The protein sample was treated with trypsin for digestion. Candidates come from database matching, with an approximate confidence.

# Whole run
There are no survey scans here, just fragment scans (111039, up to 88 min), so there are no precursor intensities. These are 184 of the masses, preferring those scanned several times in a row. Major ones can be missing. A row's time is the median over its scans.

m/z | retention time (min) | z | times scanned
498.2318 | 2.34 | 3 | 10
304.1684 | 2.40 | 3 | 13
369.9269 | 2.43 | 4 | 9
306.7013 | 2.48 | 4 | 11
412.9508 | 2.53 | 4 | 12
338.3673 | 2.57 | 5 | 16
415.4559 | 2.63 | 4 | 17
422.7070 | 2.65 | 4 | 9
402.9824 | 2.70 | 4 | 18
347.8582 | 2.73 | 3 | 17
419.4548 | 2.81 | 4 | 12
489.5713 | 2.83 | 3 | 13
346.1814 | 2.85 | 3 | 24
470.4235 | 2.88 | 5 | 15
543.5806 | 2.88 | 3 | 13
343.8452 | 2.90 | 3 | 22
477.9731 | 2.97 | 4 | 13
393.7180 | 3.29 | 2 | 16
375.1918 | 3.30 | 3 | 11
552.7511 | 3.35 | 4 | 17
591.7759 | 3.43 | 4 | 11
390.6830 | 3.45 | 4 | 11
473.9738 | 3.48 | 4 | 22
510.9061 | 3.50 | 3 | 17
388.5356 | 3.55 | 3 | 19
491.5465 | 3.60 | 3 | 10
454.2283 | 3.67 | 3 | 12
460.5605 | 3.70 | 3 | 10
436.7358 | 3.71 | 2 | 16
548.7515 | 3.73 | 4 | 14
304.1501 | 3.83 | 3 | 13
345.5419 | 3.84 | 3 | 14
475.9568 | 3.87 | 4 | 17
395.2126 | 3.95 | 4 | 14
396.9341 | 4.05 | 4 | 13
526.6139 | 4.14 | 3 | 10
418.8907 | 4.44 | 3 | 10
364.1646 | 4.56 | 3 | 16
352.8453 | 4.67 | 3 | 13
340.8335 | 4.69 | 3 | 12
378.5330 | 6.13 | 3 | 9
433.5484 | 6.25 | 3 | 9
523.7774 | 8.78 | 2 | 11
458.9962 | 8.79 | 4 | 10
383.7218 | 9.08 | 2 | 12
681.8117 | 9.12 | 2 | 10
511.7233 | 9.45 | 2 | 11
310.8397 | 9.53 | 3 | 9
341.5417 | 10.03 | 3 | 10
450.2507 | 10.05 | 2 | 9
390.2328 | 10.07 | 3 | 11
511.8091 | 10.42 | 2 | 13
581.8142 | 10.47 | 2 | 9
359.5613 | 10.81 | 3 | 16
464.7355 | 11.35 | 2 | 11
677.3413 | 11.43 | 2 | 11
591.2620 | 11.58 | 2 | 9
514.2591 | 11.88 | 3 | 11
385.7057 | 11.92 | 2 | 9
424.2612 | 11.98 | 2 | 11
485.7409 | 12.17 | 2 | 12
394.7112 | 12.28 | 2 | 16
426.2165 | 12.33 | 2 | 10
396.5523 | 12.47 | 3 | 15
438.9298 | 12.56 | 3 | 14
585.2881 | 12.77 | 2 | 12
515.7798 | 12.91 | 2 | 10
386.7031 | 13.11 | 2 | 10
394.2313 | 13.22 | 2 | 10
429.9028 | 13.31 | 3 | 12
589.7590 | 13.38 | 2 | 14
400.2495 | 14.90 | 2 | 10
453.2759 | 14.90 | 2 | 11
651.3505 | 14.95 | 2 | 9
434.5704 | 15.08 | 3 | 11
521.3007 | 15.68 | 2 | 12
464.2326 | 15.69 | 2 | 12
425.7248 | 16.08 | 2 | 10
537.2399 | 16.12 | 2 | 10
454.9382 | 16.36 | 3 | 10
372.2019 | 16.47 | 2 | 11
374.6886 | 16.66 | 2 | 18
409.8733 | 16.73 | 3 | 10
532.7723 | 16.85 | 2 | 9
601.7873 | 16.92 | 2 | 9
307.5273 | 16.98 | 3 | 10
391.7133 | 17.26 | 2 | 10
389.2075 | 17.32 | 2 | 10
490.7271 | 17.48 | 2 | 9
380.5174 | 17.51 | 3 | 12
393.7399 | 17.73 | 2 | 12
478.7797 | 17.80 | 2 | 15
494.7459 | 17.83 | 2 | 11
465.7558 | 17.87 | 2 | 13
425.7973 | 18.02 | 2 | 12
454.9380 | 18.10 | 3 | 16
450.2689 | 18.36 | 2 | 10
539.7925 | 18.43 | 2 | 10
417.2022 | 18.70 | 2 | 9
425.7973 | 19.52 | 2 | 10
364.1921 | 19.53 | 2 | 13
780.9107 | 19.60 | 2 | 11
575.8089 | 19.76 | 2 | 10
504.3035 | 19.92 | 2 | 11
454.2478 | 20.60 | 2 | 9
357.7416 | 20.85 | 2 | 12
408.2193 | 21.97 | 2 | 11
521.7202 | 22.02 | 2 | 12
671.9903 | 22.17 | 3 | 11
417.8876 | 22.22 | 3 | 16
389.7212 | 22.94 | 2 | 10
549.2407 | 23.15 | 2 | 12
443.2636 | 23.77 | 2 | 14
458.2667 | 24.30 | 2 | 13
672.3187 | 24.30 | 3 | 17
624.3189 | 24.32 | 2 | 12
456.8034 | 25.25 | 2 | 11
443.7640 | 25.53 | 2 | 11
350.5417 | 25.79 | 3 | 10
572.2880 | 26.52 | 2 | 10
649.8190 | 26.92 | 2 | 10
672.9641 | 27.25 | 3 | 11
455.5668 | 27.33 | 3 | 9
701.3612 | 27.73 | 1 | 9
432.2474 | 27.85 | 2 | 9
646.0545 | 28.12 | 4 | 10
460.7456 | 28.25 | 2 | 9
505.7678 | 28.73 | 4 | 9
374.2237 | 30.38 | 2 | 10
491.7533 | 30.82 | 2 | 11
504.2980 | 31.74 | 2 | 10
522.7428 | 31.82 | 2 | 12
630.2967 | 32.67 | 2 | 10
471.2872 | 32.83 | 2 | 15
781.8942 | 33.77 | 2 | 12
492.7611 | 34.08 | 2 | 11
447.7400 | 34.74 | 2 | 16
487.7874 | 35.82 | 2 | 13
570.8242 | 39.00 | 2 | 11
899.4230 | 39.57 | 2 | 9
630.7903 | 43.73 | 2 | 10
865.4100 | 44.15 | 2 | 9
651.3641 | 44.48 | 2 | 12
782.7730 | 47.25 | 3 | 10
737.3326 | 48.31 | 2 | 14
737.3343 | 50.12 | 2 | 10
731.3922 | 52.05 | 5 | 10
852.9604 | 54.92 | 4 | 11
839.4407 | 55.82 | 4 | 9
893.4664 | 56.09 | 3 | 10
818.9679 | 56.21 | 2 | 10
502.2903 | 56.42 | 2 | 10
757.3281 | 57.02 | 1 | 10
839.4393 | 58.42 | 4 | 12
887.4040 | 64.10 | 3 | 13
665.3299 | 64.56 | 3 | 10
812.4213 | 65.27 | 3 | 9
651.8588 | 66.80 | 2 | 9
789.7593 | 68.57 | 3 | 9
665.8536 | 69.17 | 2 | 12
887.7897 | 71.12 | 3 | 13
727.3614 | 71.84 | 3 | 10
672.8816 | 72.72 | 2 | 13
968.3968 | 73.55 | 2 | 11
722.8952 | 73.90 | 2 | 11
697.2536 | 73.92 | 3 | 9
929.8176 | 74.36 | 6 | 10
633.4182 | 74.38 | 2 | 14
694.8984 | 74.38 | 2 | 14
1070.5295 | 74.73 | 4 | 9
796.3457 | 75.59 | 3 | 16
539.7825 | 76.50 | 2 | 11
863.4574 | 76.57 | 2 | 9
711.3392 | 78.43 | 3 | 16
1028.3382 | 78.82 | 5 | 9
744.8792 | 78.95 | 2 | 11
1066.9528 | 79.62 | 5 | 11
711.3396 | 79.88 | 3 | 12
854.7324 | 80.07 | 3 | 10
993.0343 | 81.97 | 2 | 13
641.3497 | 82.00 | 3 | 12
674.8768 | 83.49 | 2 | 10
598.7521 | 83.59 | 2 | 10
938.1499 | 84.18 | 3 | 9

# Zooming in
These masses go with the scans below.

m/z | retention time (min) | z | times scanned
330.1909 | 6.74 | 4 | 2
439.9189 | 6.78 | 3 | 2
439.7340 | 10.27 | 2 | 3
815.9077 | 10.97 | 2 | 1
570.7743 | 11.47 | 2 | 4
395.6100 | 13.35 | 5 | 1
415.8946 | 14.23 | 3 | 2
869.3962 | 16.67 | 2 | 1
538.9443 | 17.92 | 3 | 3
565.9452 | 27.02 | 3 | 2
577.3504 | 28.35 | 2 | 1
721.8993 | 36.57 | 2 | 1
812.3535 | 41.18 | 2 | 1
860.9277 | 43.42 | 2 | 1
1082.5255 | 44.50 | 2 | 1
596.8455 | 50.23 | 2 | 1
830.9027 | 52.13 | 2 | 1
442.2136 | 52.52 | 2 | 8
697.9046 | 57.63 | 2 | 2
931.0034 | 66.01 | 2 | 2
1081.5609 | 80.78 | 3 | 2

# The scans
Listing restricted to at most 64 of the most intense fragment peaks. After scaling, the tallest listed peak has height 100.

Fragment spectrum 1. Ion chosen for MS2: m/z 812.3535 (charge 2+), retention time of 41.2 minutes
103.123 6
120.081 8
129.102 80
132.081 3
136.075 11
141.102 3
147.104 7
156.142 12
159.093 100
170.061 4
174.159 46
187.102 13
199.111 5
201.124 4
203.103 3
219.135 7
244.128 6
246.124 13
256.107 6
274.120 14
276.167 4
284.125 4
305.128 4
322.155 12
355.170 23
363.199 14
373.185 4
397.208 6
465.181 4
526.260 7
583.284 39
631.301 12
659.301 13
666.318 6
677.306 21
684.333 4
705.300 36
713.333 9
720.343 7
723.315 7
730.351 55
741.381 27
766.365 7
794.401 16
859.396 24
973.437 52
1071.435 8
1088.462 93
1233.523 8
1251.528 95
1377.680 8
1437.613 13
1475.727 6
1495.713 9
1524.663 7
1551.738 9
ID: VSWYDNEFGYSTR, 99%
Ion assignments: y2 +TR (276.167) | y3 +S (363.199) | y4 +Y (526.260) | y5 +G (583.284) | y6 +F (730.351) | y7 +E (859.396) | y8 +N (973.437) | y9 +D (1088.462) | y10 +Y (1251.528) | y11 +W (1437.613) | b3 +VSW (373.185) | y6-NH3 (713.333) | y9-NH3 (1071.435) | y10-H2O (1233.523) | int(SW-CO) (246.124) | int(SW-H2O) (256.107) | int(SW) (274.120) | imm F (120.081) | imm Y (136.075) | imm W (159.093)

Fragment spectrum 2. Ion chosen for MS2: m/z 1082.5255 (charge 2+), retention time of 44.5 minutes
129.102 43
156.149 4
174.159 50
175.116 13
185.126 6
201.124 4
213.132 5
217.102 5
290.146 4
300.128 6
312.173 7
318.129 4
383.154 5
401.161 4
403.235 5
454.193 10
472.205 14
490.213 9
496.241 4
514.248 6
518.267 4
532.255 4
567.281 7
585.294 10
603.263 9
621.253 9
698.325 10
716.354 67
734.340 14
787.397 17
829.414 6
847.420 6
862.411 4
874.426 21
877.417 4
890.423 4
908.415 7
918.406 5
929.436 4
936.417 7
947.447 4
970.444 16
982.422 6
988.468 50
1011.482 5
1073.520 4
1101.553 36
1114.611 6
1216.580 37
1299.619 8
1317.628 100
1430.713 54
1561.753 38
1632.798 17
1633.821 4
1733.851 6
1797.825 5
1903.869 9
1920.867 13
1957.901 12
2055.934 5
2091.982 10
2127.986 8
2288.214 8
ID: ISETTAMITDINSAPSEIDR, 99%
Ion assignments: y1 +R (175.116) | y2 +D (290.146) | y3 +I (403.235) | y6 +PSE (716.354) | y7 +A (787.397) | y8 +S (874.426) | y9 +N (988.468) | y10 +I (1101.553) | y11 +D (1216.580) | y12 +T (1317.628) | y13 +I (1430.713) | y14 +M (1561.753) | y16 +TA (1733.851) | b2 +IS (201.124) | b5 +ETT (532.255) | b7 +AM (734.340) | b8 +I (847.420) | b16 (1632.798) | y9-H2O (970.444) | y12-H2O (1299.619) | b5-H2O (514.248) | b6-H2O (585.294) | b8-H2O (829.414) | parent-H2O++ (1073.520) | int(SET) (318.129)

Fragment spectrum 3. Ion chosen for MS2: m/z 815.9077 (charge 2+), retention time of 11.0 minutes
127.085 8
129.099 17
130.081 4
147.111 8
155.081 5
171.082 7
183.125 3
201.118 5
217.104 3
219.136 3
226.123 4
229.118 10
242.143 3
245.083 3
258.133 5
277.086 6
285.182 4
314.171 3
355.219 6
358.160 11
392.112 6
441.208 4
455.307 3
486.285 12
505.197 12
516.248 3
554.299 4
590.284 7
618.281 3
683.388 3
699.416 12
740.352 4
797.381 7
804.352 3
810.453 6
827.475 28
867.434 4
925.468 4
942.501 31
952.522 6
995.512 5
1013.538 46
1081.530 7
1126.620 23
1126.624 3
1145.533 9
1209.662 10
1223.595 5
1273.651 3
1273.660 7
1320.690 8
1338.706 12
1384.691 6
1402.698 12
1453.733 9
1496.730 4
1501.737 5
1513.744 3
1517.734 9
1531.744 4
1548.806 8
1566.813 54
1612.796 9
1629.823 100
ID: LDEM[+15.9949]LADQGRPLEK, 99%
Ion assignments: y1 +K (147.111) | y6 (699.416) | y7 +Q (827.475) | y8 +D (942.501) | y9 +A (1013.538) | y10 +L (1126.620) | y11 +M[+15.9949] (1273.660) | y12 +E (1402.698) | y13 +D (1517.734) | b2 +LD (229.118) | b3 +E (358.160) | b4 +M[+15.9949] (505.197) | b5 +L (618.281) | b7 +AD (804.352) | b10 +QGR (1145.533) | y7-NH3 (810.453) | y8-NH3 (925.468) | y11-CH4SO (1209.662) | y12-CH4SO (1338.706) | y12-H2O (1384.691) | y13-CH4SO (1453.733) | b10-CH4SO (1081.530) | a5 (590.284) | int(EM[+15.9949]) (277.086) | int(DEM[+15.9949]) (392.112)

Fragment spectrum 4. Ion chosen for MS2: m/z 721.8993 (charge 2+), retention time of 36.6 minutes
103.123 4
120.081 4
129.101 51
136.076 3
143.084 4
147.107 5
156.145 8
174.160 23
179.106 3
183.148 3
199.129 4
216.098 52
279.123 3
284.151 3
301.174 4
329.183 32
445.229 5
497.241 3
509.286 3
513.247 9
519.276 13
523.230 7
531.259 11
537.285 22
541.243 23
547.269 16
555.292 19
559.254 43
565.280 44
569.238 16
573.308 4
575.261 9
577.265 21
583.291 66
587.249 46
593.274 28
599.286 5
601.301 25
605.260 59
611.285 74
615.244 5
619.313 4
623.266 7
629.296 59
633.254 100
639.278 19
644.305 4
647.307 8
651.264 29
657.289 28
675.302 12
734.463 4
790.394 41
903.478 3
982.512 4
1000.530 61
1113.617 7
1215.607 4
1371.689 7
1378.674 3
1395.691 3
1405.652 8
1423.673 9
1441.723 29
ID: TNIIPIPSGSSVEK picked at isotope +1, 80%
Ion assignments: y8 (790.394) | y9 +I (903.478) | y10 +P (1000.530) | y11 +I (1113.617) | b2 +TN (216.098) | b3 +I (329.183) | y1-H2O (129.101) | y4-NH3 (445.229) | y10-H2O (982.512)

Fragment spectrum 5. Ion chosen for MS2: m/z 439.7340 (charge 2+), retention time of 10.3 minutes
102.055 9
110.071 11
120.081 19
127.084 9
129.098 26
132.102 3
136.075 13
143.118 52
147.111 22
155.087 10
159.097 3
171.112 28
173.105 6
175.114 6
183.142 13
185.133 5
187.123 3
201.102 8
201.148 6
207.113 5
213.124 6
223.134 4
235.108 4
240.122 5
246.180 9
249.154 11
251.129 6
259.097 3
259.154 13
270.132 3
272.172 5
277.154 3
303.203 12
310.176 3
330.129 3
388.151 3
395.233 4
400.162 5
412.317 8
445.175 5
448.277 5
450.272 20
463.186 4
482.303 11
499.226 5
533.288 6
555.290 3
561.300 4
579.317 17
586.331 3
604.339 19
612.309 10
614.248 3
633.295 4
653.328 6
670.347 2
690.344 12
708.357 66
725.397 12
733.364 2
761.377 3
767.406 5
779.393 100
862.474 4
ID: VAEEFGVK, 99%
Ion assignments: y1 +K (147.111) | y2 +V (246.180) | y3 +G (303.203) | y4 +F (450.272) | y5 +E (579.317) | y6 +E (708.357) | y7 +A (779.393) | b2 +VA (171.112) | b6 (633.295) | y5-H2O (561.300) | y6-H2O (690.344) | y7-H2O (761.377) | a2 (143.118) | int(AEE) (330.129) | int(EEFG) (463.186) | imm E (102.055) | imm F (120.081)

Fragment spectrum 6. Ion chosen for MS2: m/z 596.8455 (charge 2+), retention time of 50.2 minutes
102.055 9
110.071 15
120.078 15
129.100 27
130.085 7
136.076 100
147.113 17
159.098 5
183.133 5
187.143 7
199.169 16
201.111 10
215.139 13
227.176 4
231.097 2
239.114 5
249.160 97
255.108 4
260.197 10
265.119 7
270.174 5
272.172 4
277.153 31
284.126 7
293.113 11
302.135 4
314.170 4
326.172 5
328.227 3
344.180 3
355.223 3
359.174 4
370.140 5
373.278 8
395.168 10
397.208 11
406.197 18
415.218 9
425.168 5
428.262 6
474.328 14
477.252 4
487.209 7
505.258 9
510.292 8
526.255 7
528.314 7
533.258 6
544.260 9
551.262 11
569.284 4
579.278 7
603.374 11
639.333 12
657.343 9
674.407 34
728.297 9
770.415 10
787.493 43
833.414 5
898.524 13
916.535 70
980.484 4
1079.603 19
ID: LYELAETLIK, 99%
Ion assignments: y1 +K (147.113) | y2 +I (260.197) | y3 +L (373.278) | y4 +T (474.328) | y5 +E (603.374) | y6 +A (674.407) | y7 +L (787.493) | y8 +E (916.535) | y9 +Y (1079.603) | b2 +LY (277.153) | b3 +E (406.197) | y1-NH3 (130.085) | y8-H2O (898.524) | a2 (249.160) | int(TL-CO) (187.143) | int(TL) (215.139) | int(LI) (227.176) | int(ET) (231.097) | int(YE-CO) (265.119) | int(AET-H2O) (284.126) | int(YE) (293.113) | int(AET) (302.135) | int(ELA) (314.170) | int(ETL-H2O) (326.172) | int(ETL) (344.180) | int(LAET) (415.218) | imm E (102.055) | imm Y (136.076)

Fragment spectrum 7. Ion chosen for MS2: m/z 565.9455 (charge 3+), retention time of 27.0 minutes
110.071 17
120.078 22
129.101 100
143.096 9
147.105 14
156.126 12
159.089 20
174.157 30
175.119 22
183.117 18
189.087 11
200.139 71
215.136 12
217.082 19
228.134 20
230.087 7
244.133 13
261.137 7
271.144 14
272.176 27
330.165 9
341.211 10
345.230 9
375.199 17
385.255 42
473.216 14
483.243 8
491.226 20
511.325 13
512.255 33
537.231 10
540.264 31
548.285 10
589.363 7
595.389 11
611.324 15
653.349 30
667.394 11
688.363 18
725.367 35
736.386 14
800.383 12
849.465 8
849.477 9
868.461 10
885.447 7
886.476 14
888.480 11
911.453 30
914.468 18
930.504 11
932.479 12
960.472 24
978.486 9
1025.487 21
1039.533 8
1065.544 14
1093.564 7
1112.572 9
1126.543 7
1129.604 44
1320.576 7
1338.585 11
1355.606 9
ID: NLIDNTNWNVHAER, 99%
Ion assignments: y1 +R (175.119) | y3 +AE (375.199) | y4 +H (512.255) | y5 +V (611.324) | y6 +N (725.367) | y7 +W (911.453) | y8 +N (1025.487) | y9 +T (1126.543) | y11 +DN (1355.606) | b2 +NL (228.134) | y11-NH3 (1338.585) | a2 (200.139) | imm H (110.071) | imm W (159.089)

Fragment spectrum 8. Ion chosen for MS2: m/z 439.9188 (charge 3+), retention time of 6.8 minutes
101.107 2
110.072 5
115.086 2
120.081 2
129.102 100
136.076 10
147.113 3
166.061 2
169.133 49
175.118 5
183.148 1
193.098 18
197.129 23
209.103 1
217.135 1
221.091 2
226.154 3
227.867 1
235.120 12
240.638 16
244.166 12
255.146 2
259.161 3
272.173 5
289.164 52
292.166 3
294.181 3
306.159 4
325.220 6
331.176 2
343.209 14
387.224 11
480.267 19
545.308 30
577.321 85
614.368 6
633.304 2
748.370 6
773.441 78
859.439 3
ID: GYKPVPVPHAPR, 99%
Ion assignments: y1 +R (175.118) | y2 +P (272.173) | y3 +A (343.209) | y4 +H (480.267) | y4++ (240.638) | y5 +P (577.321) | y5++ (289.164) | y7 +PV (773.441) | y7++ (387.224) | b2 +GY (221.091) | b5 +KPV (545.308) | y2-NH3 (255.146) | b3-H2O (331.176) | a2 (193.098) | int(PV-CO) (169.133) | int(PV) (197.129) | int(HA) (209.103) | int(KP) (226.154) | int(PH) (235.120) | int(YK) (292.166) | int(PVP) (294.181) | imm K (101.107) | imm H (110.072) | imm Y (136.076)

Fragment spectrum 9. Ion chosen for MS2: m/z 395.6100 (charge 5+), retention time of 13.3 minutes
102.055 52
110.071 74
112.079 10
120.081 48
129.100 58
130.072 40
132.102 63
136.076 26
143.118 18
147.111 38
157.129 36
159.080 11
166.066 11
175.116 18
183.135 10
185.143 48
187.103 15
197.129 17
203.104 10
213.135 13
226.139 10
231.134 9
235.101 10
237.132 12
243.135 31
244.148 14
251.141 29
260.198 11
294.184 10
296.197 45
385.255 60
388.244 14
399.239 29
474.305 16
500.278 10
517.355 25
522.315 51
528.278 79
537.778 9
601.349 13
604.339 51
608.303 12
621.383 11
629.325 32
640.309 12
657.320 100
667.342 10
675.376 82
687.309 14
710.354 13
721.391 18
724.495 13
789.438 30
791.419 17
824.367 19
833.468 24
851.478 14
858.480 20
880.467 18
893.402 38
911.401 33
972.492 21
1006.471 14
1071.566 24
ID: LHSYEGHSLVETVHPIR, 99%
Ion assignments: y3 +PIR (385.255) | y4 +H (522.315) | y5 +V (621.383) | y7 +ET (851.478) | b6 (687.309) | b7 +H (824.367) | b8 +S (911.401) | y7-H2O (833.468) | b9-H2O (1006.471) | imm E (102.055) | imm H (110.071) | imm Y (136.076)

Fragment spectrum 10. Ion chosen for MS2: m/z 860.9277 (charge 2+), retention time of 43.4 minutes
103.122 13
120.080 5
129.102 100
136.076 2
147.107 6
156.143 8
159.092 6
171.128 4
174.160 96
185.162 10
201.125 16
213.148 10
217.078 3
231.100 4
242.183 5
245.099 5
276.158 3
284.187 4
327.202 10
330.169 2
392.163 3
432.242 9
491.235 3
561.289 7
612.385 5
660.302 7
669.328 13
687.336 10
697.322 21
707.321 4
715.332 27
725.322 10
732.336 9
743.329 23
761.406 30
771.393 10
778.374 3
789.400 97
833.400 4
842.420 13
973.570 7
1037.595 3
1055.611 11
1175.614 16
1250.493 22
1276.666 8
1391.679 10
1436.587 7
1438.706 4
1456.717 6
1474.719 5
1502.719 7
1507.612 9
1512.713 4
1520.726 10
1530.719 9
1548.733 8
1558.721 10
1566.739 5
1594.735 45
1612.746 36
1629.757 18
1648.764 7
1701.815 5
ID: SIEDTSDLVSLEGVEK, 99%
Ion assignments: y2 +EK (276.158) | y4 +GV (432.242) | y5 +E (561.289) | y7 +SL (761.406) | y9 +LV (973.570) | y11 +SD (1175.614) | y12 +T (1276.666) | y13 +D (1391.679) | y14 +E (1520.726) | b2 +SI (201.125) | b3 +E (330.169) | y1-H2O (129.102) | y13-H2O++ (687.336) | y14-H2O (1502.719)

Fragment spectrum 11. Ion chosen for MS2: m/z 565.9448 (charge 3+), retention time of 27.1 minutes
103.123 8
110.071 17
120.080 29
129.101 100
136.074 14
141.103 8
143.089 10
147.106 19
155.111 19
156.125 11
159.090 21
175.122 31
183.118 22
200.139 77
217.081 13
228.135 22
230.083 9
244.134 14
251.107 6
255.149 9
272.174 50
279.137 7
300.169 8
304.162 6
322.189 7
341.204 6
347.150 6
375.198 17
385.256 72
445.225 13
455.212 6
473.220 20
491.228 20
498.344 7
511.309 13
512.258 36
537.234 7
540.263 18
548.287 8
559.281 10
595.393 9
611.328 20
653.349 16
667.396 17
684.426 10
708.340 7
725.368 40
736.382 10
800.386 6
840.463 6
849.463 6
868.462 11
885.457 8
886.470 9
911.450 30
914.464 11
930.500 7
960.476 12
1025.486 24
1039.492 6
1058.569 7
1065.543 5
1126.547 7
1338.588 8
Same precursor as scan 7 and at about the same time. The peaks in common include scan 7's y1, y3, y4, y5, y6, y7, y8 and y9.
ID: NLIDNTNWNVHAER, 99%
Ion assignments: y1 +R (175.122) | y2 +E (304.162) | y3 +A (375.198) | y4 +H (512.258) | y5 +V (611.328) | y6 +N (725.368) | y7 +W (911.450) | y8 +N (1025.486) | y9 +T (1126.547) | b2 +NL (228.135) | y6-NH3 (708.340) | y11-NH3 (1338.588) | a2 (200.139) | imm H (110.071) | imm W (159.090)

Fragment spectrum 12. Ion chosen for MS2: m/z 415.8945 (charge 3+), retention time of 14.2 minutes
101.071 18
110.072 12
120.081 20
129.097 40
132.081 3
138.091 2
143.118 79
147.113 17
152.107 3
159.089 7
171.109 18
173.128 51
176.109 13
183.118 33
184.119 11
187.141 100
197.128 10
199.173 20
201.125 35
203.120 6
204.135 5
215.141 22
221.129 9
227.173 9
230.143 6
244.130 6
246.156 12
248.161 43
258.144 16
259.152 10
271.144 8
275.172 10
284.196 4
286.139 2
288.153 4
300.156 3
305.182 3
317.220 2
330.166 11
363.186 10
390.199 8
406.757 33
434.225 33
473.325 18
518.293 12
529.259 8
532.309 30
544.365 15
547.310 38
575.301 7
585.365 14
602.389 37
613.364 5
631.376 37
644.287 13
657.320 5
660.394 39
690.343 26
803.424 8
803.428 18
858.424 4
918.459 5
ID: ITIDLGDKDQK, 99%
Ion assignments: y1 +K (147.113) | y2 +Q (275.172) | y2++ (138.091) | y3 +D (390.199) | y4 +K (518.293) | y6 +GD (690.343) | y7 +L (803.424) | y8 +D (918.459) | b2 +IT (215.141) | b6 (613.364) | y2-NH3 (258.144) | b2-H2O (197.128) | a2 (187.141) | a6 (585.365) | int(DLG) (286.139) | int(TID) (330.166) | imm Q (101.071)

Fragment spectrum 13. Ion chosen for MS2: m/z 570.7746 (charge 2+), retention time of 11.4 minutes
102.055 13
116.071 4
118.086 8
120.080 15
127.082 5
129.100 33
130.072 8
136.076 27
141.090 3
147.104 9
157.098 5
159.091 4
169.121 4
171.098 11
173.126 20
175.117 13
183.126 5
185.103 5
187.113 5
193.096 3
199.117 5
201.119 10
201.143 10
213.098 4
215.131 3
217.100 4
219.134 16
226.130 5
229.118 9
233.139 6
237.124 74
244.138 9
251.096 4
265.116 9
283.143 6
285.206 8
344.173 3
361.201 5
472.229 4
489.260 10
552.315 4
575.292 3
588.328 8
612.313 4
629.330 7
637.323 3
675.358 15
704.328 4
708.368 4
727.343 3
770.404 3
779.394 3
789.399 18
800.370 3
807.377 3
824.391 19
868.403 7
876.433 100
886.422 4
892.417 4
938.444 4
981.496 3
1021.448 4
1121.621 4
ID: TYSNSVQWR, 99%
Ion assignments: y1 +R (175.117) | y2 +W (361.201) | y3 +Q (489.260) | y4 +V (588.328) | y5 +S (675.358) | y6 +N (789.399) | y7 +S (876.433) | b2 +TY (265.116) | y2-NH3 (344.173) | y3-NH3 (472.229) | a2 (237.124) | imm Y (136.076) | imm W (159.091)

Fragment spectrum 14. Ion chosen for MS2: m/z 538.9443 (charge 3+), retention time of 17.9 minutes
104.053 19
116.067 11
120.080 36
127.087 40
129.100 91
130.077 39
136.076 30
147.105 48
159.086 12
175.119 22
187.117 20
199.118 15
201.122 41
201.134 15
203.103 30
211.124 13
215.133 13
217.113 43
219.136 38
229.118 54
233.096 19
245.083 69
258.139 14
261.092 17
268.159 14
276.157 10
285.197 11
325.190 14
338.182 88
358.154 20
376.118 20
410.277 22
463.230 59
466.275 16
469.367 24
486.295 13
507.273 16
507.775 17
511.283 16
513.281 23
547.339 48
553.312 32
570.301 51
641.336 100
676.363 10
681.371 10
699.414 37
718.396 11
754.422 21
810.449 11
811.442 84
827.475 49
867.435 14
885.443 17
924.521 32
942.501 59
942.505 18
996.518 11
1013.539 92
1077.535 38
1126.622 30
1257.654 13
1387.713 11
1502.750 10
Relative to scan 3, the neutral mass is about 15.99 Da lighter. The peaks in common include that scan's b2, y6, y7, y8, y9 and y10. Shifted by that mass: that scan's y11 to 1257.654.
ID: LDEMLADQGRPLEK, 99%
Ion assignments: y2 +EK (276.157) | y4 +PL (486.295) | y6 +GR (699.414) | y7 +Q (827.475) | y8 +D (942.501) | y9 +A (1013.539) | y9++ (507.273) | y10 +L (1126.622) | y11 +M (1257.654) | b2 +LD (229.118) | y7-NH3 (810.449) | y9-NH3 (996.518) | a2 (201.122) | int(DEM) (376.118) | imm M (104.053) | y9++ isotope (507.775)

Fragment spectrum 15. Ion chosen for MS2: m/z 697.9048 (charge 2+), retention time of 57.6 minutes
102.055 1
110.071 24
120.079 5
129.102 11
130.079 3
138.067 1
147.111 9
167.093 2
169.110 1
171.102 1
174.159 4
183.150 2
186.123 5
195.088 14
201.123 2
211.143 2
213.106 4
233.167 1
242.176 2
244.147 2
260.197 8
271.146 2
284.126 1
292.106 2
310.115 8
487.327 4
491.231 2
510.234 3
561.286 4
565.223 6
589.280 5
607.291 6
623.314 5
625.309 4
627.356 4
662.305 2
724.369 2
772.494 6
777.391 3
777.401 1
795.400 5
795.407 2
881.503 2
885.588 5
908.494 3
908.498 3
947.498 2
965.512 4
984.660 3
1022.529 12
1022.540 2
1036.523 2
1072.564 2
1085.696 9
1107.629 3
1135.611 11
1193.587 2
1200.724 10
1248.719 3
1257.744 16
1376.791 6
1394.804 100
ID: HGN[+0.9840]TVLTALGGILK, 99%
Ion assignments: y1 +K (147.111) | y2 +L (260.197) | y5 +GGI (487.327) | y8 +TAL (772.494) | y9 +L (885.588) | y10 +V (984.660) | y11 +T (1085.696) | y12 +N[+0.9840] (1200.724) | y13 +G (1257.744) | b2 +HG (195.088) | b3 +N[+0.9840] (310.115) | b5 +TV (510.234) | b6 +L (623.314) | b7 +T (724.369) | b8 +A (795.400) | b9 +L (908.494) | b10 +G (965.512) | b11 +G (1022.529) | b12 +I (1135.611) | b13 +L (1248.719) | y1-H2O (129.102) | b3-H2O (292.106) | b8-H2O (777.391) | b10-H2O (947.498) | a2 (167.093) | parent (1394.804) | int(TV) (201.123) | imm H (110.071)

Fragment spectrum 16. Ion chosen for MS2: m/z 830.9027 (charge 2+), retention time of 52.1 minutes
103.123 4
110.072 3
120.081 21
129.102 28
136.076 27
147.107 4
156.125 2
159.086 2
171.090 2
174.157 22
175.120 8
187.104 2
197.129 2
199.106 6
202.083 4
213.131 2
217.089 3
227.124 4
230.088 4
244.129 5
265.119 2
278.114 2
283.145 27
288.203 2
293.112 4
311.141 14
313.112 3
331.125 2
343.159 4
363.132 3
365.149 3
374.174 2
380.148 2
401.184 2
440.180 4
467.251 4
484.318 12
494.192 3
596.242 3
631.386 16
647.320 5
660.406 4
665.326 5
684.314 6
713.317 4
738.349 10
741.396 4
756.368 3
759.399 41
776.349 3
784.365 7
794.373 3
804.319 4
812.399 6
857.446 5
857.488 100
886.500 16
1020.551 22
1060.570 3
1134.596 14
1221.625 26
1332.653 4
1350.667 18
ID: FYESNYPEFPVLR, 99%
Ion assignments: y1 +R (175.120) | y2 +L (288.203) | y4 +PV (484.318) | y5 +F (631.386) | y7 +PE (857.488) | y8 +Y (1020.551) | y9 +N (1134.596) | y10 +S (1221.625) | y11 +E (1350.667) | b2 +FY (311.141) | b3 +E (440.180) | b6 +SNY (804.319) | y11-H2O (1332.653) | a2 (283.145) | int(PV) (197.129) | int(SN) (202.083) | int(YE-CO) (265.119) | int(NY) (278.114) | int(YE) (293.112) | int(ESN-H2O) (313.112) | int(ESN) (331.125) | int(PEF) (374.174) | imm F (120.081) | imm Y (136.076)

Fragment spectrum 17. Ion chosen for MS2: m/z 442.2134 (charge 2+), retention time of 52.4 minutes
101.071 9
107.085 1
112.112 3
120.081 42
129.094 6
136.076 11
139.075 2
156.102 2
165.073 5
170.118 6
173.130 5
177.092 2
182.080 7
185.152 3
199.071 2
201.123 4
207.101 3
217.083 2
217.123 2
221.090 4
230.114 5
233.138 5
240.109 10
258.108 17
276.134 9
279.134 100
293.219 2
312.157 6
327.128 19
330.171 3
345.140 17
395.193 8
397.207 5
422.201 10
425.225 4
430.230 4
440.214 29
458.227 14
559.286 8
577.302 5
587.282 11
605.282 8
ID: QESLFPY, 95%
Ion assignments: y1 +Y (182.080) | y2 +P (279.134) | b2 +QE (258.108) | b3 +S (345.140) | b4 +L (458.227) | b3-H2O (327.128) | b4-H2O (440.214) | b5-H2O (587.282) | a1 (101.071) | a2 (230.114) | a4 (430.230) | int(SL-CO) (173.130) | int(ES-H2O) (199.071) | int(SL) (201.123) | int(ES) (217.083) | imm F (120.081) | imm Y (136.076)

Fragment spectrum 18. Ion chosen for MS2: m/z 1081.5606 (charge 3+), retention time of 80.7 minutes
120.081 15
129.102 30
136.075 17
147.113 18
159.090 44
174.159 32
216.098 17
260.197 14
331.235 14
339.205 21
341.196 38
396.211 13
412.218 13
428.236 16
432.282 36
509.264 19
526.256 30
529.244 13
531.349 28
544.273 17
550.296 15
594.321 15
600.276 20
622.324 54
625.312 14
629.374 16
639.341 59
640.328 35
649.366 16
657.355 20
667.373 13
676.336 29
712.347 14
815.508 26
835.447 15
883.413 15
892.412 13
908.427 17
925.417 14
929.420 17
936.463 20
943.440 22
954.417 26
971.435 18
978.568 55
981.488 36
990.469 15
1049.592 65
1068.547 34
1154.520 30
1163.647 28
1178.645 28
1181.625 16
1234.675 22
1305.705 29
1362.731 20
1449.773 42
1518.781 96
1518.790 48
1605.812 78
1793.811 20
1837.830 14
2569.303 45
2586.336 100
ID: LNTGASIPQIGLGTWQSPDQEAYNAVVTALK, 90%
Ion assignments: y1 +K (147.113) | y2 +L (260.197) | y3 +A (331.235) | y4 +T (432.282) | y5 +V (531.349) | y8 +NAV (815.508) | y9 +Y (978.568) | y10 +A (1049.592) | y11 +E (1178.645) | y14 +PDQ (1518.781) | y15 +S (1605.812) | y24 (2586.336) | b6 (544.273) | b7 +I (657.355) | y1-H2O (129.102) | y24-NH3 (2569.303) | b6-H2O (526.256) | b7-H2O (639.341) | b7-NH3 (640.328) | b14-H2O (1305.705) | int(NT) (216.098) | int(IPQ) (339.205) | imm Y (136.075) | imm W (159.090)

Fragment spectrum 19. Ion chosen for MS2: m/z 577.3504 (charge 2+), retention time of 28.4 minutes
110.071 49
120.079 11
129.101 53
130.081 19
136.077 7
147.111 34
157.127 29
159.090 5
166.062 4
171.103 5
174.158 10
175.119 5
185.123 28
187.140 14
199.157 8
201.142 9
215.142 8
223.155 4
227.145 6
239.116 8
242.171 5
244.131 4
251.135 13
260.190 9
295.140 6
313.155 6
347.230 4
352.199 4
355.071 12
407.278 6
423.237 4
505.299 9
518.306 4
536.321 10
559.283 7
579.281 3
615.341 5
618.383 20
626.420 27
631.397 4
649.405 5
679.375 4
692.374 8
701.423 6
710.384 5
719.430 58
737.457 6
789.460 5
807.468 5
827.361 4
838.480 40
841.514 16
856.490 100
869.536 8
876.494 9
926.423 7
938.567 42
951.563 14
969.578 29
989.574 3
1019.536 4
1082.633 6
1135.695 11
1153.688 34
ID: ALIHTLASSLK, 98%
Ion assignments: y1 +K (147.111) | y3 +SL (347.230) | y5 +AS (505.299) | y6 +L (618.383) | y7 +T (719.430) | y8 +H (856.490) | y9 +I (969.578) | b5 (536.321) | b6 +L (649.405) | b8 +AS (807.468) | y1-H2O (129.101) | y7-H2O (701.423) | y8-H2O (838.480) | y9-H2O (951.563) | b5-H2O (518.306) | b6-H2O (631.397) | b8-H2O (789.460) | b9-H2O (876.494) | b10-H2O (989.574) | parent (1153.688) | int(HT) (239.116) | int(IHT) (352.199) | int(HTLA) (423.237) | imm H (110.071)

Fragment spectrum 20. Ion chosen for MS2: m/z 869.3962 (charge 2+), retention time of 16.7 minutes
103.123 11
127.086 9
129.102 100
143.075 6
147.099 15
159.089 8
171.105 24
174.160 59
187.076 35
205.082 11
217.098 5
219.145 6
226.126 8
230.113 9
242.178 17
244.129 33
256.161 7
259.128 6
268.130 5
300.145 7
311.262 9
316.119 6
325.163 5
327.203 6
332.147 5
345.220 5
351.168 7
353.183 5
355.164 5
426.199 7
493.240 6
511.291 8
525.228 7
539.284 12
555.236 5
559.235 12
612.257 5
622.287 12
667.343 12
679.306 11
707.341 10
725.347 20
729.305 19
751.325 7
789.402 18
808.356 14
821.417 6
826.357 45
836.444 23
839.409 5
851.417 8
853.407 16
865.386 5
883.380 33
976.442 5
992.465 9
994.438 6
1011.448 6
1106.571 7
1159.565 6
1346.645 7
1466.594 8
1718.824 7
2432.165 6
ID: no confident match

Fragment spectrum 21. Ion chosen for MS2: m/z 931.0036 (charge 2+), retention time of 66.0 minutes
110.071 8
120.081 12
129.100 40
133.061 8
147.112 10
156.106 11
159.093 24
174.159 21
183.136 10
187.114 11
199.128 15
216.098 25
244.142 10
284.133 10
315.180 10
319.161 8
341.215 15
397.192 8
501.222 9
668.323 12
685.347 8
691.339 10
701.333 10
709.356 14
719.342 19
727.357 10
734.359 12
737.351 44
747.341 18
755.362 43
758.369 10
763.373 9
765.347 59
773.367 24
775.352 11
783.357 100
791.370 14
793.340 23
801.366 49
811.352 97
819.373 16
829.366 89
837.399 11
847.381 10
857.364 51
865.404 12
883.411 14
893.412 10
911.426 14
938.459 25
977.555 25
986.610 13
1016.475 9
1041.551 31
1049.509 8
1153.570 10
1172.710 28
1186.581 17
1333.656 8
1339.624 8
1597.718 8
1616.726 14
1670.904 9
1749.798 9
ID: STPIDLDMSILFGKPPK picked at isotope +2, 35%
Ion assignments: y1 +K (147.112) | y3 +PP (341.215) | y9 (986.610) | y15 (1670.904) | b11 (1186.581) | b12 +F (1333.656) | y1-H2O (129.100) | imm F (120.081)

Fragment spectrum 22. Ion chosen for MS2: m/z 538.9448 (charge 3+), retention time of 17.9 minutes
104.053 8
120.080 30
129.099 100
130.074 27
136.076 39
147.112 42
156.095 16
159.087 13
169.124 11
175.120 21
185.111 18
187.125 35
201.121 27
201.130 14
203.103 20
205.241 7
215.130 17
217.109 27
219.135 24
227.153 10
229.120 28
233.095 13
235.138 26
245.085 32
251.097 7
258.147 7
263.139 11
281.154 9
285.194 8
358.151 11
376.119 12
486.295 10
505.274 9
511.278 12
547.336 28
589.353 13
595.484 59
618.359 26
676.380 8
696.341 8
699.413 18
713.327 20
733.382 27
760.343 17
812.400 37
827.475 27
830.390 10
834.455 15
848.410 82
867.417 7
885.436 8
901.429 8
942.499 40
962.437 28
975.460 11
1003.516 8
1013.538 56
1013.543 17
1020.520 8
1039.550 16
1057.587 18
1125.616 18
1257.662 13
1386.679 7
Same precursor as scan 14 and at about the same time. The peaks in common include that scan's b2, y4, y6, y7, y8, y9 and y11.
ID: LDEMLADQGRPLEK, 99%
Ion assignments: y1 +K (147.112) | y4 +PLE (486.295) | y6 +GR (699.413) | y7 +Q (827.475) | y8 +D (942.499) | y9 +A (1013.538) | y11 +ML (1257.662) | b2 +LD (229.120) | y2-H2O (258.147) | y4-NH3++ (235.138) | a2 (201.121) | int(DEM) (376.119) | imm M (104.053)

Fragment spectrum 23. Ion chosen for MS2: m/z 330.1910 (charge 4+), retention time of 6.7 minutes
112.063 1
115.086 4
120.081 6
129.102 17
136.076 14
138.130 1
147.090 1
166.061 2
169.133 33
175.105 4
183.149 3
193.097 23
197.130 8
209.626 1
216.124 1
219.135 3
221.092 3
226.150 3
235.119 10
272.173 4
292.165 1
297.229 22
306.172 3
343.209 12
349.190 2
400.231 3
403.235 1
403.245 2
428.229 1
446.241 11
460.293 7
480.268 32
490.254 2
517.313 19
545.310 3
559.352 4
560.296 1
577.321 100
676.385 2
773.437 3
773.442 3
Same neutral mass as scan 8, at another charge and at about the same time. Recurring here: scan 8's b2, b5, y2, y3, y4, y5 and y7.
ID: GYKPVPVPHAPR, 99%
Ion assignments: y2 +PR (272.173) | y3 +A (343.209) | y4 +H (480.268) | y5 +P (577.321) | y6 +V (676.385) | y7 +P (773.442) | b2 +GY (221.092) | b3 +K (349.190) | b4 +P (446.241) | b5 +V (545.310) | y5-NH3 (560.296) | b4-H2O (428.229) | a2 (193.097) | a5 (517.313) | int(PV-CO) (169.133) | int(PV) (197.130) | int(PH) (235.119) | int(YK) (292.165) | imm Y (136.076)

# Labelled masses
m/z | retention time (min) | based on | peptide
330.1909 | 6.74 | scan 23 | GYKPVPVPHAPR
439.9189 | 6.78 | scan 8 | GYKPVPVPHAPR
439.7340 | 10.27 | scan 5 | VAEEFGVK
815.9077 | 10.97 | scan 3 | LDEM[+15.9949]LADQGRPLEK
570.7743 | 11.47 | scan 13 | TYSNSVQWR
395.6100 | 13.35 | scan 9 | LHSYEGHSLVETVHPIR
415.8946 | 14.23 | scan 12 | ITIDLGDKDQK
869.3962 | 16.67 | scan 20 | unassigned
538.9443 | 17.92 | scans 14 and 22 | LDEMLADQGRPLEK
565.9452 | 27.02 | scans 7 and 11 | NLIDNTNWNVHAER
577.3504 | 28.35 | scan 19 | ALIHTLASSLK
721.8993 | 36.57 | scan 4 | TNIIPIPSGSSVEK picked at isotope +1 (uncertain)
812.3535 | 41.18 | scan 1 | VSWYDNEFGYSTR
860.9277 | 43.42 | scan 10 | SIEDTSDLVSLEGVEK
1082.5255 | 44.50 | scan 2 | ISETTAMITDINSAPSEIDR
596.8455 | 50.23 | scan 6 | LYELAETLIK
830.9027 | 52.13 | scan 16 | FYESNYPEFPVLR
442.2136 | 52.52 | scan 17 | QESLFPY
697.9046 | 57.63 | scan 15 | HGN[+0.9840]TVLTALGGILK
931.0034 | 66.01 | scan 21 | STPIDLDMSILFGKPPK picked at isotope +2 (only a guess)
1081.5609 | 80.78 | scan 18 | LNTGASIPQIGLGTWQSPDQEAYNAVVTALK